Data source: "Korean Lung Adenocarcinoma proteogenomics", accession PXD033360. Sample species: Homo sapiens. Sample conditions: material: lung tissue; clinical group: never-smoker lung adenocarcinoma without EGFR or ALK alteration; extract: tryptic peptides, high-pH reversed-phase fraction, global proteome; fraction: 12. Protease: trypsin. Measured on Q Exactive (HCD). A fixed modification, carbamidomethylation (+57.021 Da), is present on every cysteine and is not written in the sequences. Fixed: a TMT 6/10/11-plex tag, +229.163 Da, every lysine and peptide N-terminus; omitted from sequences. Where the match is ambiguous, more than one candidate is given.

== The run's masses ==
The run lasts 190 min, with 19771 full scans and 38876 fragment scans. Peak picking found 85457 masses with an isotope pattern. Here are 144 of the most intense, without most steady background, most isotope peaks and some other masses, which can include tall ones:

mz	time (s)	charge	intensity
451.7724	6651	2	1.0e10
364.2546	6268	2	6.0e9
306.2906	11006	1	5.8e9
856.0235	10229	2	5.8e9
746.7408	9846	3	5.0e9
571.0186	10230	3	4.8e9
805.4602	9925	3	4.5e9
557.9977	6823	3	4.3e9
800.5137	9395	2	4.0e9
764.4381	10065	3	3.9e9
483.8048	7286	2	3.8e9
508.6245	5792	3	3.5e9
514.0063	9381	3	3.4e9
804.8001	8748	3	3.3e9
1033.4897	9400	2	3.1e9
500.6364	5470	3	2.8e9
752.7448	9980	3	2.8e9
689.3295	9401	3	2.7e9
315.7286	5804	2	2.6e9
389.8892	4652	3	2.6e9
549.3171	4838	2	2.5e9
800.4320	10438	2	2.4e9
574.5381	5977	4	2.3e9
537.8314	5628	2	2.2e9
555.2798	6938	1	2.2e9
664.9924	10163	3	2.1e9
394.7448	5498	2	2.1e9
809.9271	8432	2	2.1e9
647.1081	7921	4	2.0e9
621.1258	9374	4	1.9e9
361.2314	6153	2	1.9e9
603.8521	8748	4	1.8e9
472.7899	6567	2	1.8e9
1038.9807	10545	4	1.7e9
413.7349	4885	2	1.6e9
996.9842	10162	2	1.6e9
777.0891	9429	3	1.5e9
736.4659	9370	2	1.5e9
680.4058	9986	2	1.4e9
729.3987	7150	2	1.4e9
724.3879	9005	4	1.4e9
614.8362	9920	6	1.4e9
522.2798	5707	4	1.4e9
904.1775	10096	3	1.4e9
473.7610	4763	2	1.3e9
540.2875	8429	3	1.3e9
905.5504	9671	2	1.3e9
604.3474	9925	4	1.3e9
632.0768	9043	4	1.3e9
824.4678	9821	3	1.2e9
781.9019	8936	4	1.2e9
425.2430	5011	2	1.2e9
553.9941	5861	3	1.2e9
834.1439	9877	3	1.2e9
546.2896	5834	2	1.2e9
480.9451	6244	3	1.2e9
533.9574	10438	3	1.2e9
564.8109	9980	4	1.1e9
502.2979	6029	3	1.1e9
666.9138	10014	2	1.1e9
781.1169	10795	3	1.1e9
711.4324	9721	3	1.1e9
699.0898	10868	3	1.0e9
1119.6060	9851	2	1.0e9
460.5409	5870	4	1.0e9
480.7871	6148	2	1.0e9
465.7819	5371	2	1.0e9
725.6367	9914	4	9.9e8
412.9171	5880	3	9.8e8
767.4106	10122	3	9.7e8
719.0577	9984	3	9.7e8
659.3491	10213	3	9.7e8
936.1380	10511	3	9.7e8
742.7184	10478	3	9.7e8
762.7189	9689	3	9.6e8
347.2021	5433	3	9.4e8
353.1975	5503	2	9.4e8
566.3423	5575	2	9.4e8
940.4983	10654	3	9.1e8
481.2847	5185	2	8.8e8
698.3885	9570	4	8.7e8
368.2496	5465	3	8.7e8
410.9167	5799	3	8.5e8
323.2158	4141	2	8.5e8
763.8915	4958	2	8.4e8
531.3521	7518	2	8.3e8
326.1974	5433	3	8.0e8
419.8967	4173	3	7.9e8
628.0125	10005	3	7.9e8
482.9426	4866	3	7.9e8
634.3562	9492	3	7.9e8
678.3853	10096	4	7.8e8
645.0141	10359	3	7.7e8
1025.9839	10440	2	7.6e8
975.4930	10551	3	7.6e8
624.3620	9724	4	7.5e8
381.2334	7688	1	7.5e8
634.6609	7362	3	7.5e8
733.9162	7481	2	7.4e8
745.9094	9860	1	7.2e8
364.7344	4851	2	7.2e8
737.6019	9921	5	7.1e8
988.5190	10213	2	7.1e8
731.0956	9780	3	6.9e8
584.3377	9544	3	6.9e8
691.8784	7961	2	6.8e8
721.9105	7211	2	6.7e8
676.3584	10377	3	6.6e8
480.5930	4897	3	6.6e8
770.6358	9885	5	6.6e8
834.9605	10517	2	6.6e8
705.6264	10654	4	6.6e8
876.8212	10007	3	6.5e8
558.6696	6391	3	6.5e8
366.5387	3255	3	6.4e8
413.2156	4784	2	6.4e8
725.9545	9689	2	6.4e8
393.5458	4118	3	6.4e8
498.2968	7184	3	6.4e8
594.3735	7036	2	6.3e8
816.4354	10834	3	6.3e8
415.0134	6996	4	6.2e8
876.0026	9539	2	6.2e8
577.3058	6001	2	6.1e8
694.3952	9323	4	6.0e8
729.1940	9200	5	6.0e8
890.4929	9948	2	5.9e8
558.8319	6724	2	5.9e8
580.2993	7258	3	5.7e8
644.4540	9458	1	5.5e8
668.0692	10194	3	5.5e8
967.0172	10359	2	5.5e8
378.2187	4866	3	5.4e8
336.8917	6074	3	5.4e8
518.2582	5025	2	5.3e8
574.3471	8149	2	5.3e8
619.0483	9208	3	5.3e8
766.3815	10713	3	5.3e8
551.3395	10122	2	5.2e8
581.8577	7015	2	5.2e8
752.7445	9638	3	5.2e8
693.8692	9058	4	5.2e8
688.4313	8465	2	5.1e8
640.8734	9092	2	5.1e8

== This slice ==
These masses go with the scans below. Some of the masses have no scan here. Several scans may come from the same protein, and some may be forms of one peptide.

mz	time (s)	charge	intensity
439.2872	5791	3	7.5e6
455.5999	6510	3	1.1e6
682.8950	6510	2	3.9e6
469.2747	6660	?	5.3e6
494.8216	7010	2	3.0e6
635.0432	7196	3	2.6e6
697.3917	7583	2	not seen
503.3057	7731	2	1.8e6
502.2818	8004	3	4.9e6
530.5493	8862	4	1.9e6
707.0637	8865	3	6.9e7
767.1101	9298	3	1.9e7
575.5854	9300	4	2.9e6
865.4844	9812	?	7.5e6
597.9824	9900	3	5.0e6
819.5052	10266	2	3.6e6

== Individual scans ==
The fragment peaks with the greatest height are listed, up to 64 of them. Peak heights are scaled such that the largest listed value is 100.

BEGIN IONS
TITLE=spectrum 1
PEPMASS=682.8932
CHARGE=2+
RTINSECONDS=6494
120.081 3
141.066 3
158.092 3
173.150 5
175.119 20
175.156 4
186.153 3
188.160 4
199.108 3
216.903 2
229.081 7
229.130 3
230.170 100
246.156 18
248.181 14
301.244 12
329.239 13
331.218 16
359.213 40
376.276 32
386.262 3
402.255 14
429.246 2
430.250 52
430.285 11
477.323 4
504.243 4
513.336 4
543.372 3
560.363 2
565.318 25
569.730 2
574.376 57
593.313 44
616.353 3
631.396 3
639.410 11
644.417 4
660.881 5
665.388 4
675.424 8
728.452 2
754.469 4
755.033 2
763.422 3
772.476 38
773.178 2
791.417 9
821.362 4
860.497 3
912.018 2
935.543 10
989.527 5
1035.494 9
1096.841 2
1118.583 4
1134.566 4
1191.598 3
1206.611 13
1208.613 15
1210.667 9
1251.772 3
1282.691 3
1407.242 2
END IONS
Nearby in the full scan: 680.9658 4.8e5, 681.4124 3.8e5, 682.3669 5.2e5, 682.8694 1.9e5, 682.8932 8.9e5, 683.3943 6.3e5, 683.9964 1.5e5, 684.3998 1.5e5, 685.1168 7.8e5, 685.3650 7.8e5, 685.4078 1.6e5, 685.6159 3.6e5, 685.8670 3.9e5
Peptide call: EAYPTPTK
How sure: secure
Other candidates: none in contention
Peak assignments: 199.108: PT internal, 230.170: intact tag, 331.218: a1, 359.213: b1, 376.276: y1, 402.255: a2, 430.250: b2, 477.323: y2, 565.318: a3, 574.376: y3, 593.313: b3, 675.424: y4, 754.469: y5-18, 763.422: a5, 772.476: y5, 791.417: b5, 935.543: y6

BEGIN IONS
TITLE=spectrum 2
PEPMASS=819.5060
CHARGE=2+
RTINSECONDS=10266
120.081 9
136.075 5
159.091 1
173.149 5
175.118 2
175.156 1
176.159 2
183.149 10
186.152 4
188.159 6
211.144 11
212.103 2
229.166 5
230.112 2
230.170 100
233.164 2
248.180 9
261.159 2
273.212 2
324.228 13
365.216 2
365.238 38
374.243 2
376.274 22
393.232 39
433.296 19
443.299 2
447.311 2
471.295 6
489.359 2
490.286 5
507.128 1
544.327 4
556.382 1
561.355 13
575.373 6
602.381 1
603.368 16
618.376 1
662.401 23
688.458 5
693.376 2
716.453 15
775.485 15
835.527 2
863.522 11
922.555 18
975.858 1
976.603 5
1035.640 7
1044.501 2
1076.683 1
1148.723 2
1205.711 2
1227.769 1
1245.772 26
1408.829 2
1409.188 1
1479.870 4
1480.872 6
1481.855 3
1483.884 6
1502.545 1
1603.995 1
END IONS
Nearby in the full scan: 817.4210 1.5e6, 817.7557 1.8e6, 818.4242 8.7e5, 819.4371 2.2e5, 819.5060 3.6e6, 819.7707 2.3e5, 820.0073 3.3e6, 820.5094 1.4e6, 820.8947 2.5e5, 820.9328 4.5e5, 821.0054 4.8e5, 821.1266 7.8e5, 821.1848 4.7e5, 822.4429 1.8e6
Peptide call: YPILFLTQGK
How sure: secure
Other candidates: none in contention
Peak assignments: 120.081: imm. F, 136.075: imm. Y, 183.149: PI-28 internal, 211.144: PI internal, 212.103: TQ-18 internal, 230.112: TQ internal, 230.170: intact tag, 233.164: LF-28 internal, 261.159: LF internal, 324.228: PIL internal, 365.238: a1, 374.243: ILF internal, 376.274: y1, 393.232: b1, 433.296: y2, 471.295: PILF internal, 490.286: b2, 544.327: y3-17, 561.355: y3, 575.373: a3, 603.368: b3, 662.401: y4, 688.458: a4, 716.453: b4, 775.485: y5, 835.527: a5, 863.522: b5, 922.555: y6, 976.603: b6, 1035.640: y7, 1148.723: y8, 1205.711: b8, 1227.769: y9-18, 1245.772: y9

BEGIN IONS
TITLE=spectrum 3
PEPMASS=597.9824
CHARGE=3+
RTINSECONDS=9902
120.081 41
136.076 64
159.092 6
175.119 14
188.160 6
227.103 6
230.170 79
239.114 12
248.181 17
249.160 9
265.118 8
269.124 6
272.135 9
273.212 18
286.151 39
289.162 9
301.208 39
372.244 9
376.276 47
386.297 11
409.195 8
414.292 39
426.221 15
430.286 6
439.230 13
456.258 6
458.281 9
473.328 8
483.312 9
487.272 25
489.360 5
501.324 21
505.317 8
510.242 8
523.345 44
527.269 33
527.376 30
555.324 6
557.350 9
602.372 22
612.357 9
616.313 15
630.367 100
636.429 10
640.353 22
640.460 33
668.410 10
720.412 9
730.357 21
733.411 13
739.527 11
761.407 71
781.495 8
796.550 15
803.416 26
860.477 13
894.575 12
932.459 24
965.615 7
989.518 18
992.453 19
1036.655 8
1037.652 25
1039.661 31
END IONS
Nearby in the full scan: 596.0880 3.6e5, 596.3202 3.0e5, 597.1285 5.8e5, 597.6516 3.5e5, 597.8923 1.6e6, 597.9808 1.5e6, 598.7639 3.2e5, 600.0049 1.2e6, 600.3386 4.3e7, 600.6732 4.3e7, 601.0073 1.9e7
Peptide call: AADENFDYLFK via the M+1 peak
How sure: secure
Other candidates: none in contention
Peak assignments: 120.081: imm. F, 136.076: imm. Y, 230.170: intact tag, 273.212: a1, 301.208: b1, 372.244: b2, 376.276: y1, 487.272: b3, 523.345: y2, 616.313: b4, 636.429: y3, 730.357: b5, 992.453: b7

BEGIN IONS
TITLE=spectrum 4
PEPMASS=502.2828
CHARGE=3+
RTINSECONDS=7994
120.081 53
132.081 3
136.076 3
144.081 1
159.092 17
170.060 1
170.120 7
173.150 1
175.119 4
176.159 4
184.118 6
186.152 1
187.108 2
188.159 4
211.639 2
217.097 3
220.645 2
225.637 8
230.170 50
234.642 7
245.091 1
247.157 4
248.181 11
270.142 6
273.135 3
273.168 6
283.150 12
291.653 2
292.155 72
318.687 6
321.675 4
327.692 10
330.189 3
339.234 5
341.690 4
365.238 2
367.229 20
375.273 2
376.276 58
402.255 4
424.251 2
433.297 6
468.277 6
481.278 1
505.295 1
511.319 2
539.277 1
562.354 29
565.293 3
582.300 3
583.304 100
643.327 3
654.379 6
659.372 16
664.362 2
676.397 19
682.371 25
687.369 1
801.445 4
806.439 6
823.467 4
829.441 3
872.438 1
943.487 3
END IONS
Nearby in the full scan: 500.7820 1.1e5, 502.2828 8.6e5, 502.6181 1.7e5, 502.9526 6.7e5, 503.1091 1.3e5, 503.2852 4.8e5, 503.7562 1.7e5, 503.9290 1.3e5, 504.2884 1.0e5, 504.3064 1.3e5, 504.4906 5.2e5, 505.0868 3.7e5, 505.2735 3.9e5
Peptide call: HTDVFNWK
How sure: secure
Other candidates: none in contention
Peak assignments: 120.081: imm. F, 159.092: imm. W, 184.118: b1^2+, 225.637: b2-18^2+, 230.170: intact tag, 234.642: b2^2+, 273.168: y2-17^2+, 283.150: b3-18^2+, 292.155: b3^2+, 330.189: y3-17^2+, 339.234: a1, 341.690: b4^2+, 367.229: b1, 376.276: y1, 468.277: b2, 562.354: y2, 583.304: b3, 654.379: a4, 659.372: y3-17, 664.362: b4-18, 676.397: y3, 682.371: b4, 801.445: a5, 806.439: y4-17, 823.467: y4, 829.441: b5, 943.487: b6

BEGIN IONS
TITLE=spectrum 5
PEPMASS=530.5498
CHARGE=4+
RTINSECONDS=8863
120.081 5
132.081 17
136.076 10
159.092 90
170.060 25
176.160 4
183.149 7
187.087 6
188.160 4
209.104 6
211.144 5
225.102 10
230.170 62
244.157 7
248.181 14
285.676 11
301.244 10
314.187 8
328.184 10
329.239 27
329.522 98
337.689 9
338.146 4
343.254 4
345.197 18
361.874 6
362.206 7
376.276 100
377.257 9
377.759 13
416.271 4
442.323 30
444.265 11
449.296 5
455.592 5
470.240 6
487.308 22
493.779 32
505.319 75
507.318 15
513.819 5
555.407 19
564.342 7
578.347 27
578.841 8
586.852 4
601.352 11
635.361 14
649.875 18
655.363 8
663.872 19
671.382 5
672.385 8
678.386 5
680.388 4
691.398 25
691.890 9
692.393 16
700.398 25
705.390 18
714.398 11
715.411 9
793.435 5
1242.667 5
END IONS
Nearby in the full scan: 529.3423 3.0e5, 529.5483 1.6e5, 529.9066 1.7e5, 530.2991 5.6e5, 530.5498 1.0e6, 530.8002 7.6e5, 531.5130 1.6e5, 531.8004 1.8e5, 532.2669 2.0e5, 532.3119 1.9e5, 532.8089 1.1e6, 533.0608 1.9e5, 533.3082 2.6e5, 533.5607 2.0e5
Peptide call: VIIWREENGTWEK via the M+1 peak
How sure: secure
Other candidates: none in contention
Peak assignments: 159.092: imm. W, 230.170: intact tag, 244.157: y2-18^2+, 301.244: a1, 329.239: b1, 337.689: y3-17^2+, 376.276: y1, 442.323: b2, 449.296: b5^2+, 487.308: y2-18, 505.319: y2, 513.819: b6^2+, 555.407: b3, 635.361: b8^2+, 655.363: b9-17^2+, 663.872: b9^2+, 691.398: y3, 705.390: b10-18^2+, 714.398: b10^2+

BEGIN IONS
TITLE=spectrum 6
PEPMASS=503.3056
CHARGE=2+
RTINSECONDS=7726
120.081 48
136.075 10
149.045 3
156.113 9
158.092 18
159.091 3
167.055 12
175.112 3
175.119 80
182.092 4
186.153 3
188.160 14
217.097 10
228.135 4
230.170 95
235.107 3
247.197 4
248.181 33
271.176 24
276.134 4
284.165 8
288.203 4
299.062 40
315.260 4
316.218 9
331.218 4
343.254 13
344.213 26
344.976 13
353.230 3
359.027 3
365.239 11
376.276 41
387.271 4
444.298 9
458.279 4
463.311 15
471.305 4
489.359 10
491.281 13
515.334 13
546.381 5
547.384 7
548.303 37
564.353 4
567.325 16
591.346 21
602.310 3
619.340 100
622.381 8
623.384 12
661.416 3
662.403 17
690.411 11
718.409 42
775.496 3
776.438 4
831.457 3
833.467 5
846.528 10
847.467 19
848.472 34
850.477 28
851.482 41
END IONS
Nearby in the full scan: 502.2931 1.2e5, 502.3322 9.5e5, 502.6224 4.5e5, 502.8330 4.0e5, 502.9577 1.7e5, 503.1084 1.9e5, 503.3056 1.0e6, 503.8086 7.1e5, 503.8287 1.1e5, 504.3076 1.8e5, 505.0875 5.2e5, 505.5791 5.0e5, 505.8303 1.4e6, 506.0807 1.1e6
Peptide call: NFGAVLR
How sure: secure
Other candidates: none in contention
Peak assignments: 120.081: imm. F, 158.092: y1-17, 175.119: y1, 228.135: GAV internal, 230.170: intact tag, 271.176: y2-17, 276.134: FGA internal, 288.203: y2, 316.218: a1, 344.213: b1, 387.271: y3, 491.281: b2, 515.334: y5, 548.303: b3, 591.346: a4, 602.310: b4-17, 619.340: b4, 662.403: y6, 690.411: a5, 718.409: b5

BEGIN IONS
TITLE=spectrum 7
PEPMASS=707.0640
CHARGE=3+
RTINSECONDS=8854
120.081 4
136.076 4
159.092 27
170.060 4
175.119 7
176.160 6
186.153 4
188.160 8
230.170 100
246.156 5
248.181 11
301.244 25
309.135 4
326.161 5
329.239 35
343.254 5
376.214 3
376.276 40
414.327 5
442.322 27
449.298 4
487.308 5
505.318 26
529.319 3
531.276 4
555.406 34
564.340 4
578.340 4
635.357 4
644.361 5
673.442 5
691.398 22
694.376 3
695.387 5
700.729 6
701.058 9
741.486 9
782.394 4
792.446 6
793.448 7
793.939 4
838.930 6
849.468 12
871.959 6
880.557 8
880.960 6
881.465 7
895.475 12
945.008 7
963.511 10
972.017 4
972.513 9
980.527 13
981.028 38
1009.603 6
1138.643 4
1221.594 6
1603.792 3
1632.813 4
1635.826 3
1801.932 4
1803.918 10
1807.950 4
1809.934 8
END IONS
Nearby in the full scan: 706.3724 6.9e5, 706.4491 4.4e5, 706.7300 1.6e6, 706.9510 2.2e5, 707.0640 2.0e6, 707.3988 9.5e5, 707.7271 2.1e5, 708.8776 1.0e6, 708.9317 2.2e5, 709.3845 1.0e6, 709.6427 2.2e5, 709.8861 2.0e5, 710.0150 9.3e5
Peptide call: VIIWREENGTWEK via the M+1 peak
How sure: secure
Other candidates: none in contention
Peak assignments: 159.092: imm. W, 230.170: intact tag, 301.244: a1, 329.239: b1, 376.276: y1, 414.327: a2, 442.322: b2, 449.298: b5^2+, 487.308: y2-18, 505.318: y2, 555.406: b3, 578.340: b7^2+, 635.357: b8^2+, 691.398: y3, 700.729: prec-18^3+, 701.058: prec-17^3+, 741.486: b4, 782.394: y10^2+, 792.446: y4, 793.448: y4 isotope, 838.930: y11^2+, 849.468: y5, 871.959: b12^2+, 880.557: b5-17, 895.475: y12^2+, 963.511: y6, 1009.603: b6-17, 1138.643: b7-17, 1221.594: y8

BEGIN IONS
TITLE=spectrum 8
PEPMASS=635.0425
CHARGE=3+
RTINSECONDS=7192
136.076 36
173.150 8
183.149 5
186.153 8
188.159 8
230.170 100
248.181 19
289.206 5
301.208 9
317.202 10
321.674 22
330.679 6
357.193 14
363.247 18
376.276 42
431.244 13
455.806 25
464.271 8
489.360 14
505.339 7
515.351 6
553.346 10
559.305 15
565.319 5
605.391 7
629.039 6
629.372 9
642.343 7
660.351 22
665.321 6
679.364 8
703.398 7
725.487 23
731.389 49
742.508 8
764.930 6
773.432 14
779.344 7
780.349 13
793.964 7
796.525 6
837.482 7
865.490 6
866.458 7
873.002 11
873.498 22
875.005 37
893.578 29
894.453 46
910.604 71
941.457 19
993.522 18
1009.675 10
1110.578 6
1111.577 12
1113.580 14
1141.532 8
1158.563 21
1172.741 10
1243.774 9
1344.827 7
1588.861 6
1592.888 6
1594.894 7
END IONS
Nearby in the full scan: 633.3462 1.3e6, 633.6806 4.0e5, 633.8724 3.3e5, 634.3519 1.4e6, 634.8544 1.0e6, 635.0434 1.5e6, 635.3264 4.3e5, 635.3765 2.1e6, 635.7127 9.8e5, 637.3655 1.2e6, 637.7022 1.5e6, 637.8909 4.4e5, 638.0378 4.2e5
Peptide call: SNQTAYVPAPLRK
How sure: secure
Other candidates: none in contention
Peak assignments: 136.076: imm. Y, 230.170: intact tag, 289.206: a1, 317.202: b1, 363.247: y4-17^2+, 376.276: y1, 431.244: b2, 455.806: y6^2+, 505.339: y7^2+, 515.351: y2-17, 559.305: b3, 629.039: prec-18^3+, 629.372: prec-17^3+, 642.343: b4-18, 660.351: b4, 703.398: a5, 725.487: y4-17, 731.389: b5, 742.508: y4, 793.964: y12^2+, 796.525: y5-17, 866.458: a6, 893.578: y6-17, 894.453: b6, 910.604: y6, 993.522: b7, 1009.675: y7, 1172.741: y8, 1243.774: y9, 1344.827: y10

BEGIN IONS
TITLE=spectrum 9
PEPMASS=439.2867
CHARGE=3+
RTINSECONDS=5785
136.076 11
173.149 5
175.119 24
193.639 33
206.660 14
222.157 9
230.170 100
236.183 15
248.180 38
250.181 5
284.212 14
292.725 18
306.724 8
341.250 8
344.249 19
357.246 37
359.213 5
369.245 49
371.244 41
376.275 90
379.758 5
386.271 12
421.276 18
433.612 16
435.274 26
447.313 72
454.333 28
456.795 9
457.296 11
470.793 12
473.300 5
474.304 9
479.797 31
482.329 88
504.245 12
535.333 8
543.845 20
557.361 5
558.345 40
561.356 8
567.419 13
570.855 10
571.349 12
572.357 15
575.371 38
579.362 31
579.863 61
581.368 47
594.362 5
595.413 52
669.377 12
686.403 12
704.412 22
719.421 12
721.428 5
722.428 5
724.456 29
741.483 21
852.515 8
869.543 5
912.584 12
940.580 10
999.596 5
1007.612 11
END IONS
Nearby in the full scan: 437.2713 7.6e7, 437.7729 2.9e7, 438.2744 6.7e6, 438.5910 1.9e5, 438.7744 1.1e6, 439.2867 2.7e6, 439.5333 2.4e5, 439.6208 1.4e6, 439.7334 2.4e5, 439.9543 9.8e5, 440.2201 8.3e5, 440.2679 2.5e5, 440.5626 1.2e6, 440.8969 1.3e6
Peptide call: RLIEQAK
How sure: uncertain
Other candidates: RLLEQAK (uncertain)
The sequence fits with Ile and with Leu.
Peak assignments (top candidate): 193.639: b1^2+, 230.170: intact tag, 250.181: b2^2+, 306.724: b3^2+, 371.244: b4^2+, 376.275: y1, 386.271: b1, 433.612: prec-17^3+, 435.274: b5^2+, 447.313: y2, 470.793: b6^2+, 482.329: b2-17, 557.361: y3-18, 558.345: y3-17, 575.371: y3, 595.413: b3-17, 686.403: y4-18, 704.412: y4, 724.456: b4-17, 741.483: b4, 852.515: b5-17, 869.543: b5, 912.584: a6, 940.580: b6

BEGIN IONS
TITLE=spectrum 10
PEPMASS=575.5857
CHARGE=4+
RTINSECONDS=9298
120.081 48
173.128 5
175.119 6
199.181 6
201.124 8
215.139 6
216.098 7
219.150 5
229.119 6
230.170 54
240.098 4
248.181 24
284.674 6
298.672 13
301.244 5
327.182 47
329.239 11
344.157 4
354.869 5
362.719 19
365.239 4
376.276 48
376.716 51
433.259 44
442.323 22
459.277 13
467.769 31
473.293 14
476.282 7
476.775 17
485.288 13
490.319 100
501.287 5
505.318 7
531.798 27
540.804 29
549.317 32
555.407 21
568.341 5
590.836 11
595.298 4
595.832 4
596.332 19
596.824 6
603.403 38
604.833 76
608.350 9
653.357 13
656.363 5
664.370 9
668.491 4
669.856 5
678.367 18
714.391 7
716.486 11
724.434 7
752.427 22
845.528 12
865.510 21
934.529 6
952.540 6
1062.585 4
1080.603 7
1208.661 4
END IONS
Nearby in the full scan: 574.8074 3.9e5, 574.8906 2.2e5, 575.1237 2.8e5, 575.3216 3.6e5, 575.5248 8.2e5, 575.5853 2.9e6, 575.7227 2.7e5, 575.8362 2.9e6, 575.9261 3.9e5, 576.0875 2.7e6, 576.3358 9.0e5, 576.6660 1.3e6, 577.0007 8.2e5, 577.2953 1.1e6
Peptide call: TQHGVLSQQFVELINK
How sure: secure
Other candidates: none in contention
Peak assignments: 120.081: imm. F, 173.128: LS-28 internal, 201.124: LS internal, 216.098: SQ internal, 229.119: VE internal, 230.170: intact tag, 298.672: b3^2+, 327.182: b4^2+, 344.157: SQQ internal, 376.276: y1, 376.716: b5^2+, 433.259: b6^2+, 459.277: b2, 467.769: b7-18^2+, 473.293: y2-17, 476.775: b7^2+, 490.319: y2, 531.798: b8-18^2+, 540.804: b8^2+, 568.341: a3, 595.832: b9-18^2+, 596.332: b3, 603.403: y3, 604.833: b9^2+, 653.357: b4, 669.856: b10-17^2+, 678.367: b10^2+, 716.486: y4, 724.434: a5, 752.427: b5, 845.528: y5, 865.510: b6, 934.529: b7-18, 952.540: b7, 1062.585: b8-18, 1080.603: b8, 1208.661: b9

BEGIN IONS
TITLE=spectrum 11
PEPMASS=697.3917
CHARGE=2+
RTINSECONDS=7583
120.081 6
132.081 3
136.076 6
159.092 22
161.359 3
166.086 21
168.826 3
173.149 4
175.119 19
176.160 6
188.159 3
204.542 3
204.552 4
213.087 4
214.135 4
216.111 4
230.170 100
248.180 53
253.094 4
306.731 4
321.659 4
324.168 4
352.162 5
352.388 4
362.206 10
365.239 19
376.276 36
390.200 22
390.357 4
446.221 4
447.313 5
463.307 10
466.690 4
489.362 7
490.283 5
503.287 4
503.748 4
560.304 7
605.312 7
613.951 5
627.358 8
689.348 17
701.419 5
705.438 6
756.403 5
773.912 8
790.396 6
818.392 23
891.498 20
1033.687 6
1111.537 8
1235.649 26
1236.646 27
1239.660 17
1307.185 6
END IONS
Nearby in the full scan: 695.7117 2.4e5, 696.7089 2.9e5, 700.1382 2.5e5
Peptide call: CIGEELSK
How sure: secure
Other candidates: none in contention
Peak assignments: 230.170: intact tag, 362.206: a1, 376.276: y1, 390.200: b1, 463.307: y2, 503.287: b2, 560.304: b3, 689.348: b4, 705.438: y4, 790.396: a5, 818.392: b5, 891.498: y6

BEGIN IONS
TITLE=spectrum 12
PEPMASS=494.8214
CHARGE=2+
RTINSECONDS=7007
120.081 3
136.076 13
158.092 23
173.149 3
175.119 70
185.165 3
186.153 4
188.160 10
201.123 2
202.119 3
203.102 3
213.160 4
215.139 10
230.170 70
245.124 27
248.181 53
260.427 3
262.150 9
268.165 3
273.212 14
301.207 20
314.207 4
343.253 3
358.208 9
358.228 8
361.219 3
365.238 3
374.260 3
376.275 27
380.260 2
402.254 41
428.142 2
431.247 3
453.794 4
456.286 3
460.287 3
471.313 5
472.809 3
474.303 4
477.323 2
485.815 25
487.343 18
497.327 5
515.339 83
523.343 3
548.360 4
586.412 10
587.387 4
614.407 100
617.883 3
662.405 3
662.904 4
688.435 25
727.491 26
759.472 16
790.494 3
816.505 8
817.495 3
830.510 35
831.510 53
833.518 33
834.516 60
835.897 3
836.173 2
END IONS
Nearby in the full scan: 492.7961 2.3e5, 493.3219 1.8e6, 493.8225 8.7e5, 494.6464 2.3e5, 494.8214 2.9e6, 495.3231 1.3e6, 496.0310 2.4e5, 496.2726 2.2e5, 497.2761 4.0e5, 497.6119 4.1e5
Peptide call: ATIVLSR
How sure: secure
Other candidates: none in contention
Peak assignments: 158.092: y1-17, 175.119: y1, 185.165: IV-28 internal, 201.123: LS internal, 213.160: IV internal, 215.139: TI internal, 230.170: intact tag, 245.124: y2-17, 262.150: y2, 273.212: a1, 301.207: b1, 314.207: TIV internal, 358.208: y3-17, 374.260: a2, 402.254: b2, 474.303: y4, 485.815: prec-18^2+, 487.343: a3, 497.327: b3-18, 515.339: b3, 586.412: a4, 587.387: y5, 614.407: b4, 688.435: y6, 727.491: b5

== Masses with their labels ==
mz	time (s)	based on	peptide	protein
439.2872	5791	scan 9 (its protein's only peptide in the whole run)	RLIEQAK (I or L uncertain)	FASTK (or a close relative) (rests on one peptide)
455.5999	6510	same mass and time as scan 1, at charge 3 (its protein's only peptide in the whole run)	EAYPTPTK	OSBPL8 (rests on one peptide)
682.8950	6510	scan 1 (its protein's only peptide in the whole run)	EAYPTPTK	OSBPL8 (rests on one peptide)
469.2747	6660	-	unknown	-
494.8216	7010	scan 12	ATIVLSR	GPCPD1
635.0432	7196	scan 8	SNQTAYVPAPLRK	LIMCH1
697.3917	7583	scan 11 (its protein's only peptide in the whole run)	CIGEELSK	CYP1B1 (rests on one peptide)
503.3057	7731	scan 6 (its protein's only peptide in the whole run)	NFGAVLR	MRM1 (rests on one peptide)
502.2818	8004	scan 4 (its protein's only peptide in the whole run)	HTDVFNWK	TMPRSS4 (rests on one peptide)
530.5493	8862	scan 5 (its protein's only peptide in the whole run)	VIIWREENGTWEK via the M+1 peak	SEC13 (rests on one peptide)
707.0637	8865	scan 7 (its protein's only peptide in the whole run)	VIIWREENGTWEK via the M+1 peak	SEC13 (rests on one peptide)
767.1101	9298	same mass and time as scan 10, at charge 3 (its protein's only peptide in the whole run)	TQHGVLSQQFVELINK	STX4 (rests on one peptide)
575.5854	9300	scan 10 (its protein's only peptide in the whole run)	TQHGVLSQQFVELINK	STX4 (rests on one peptide)
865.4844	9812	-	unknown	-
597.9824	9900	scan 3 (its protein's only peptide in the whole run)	AADENFDYLFK via the M+1 peak	RAB19 (rests on one peptide)
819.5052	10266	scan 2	YPILFLTQGK	GPCPD1

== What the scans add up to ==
- Scans 2 and 12: 2 peptides of Glycerophosphocholine phosphodiesterase GPCPD1 (GPCPD1, Q9NPB8). These scans cover residues 54-60 and 519-528 of its 672 residues.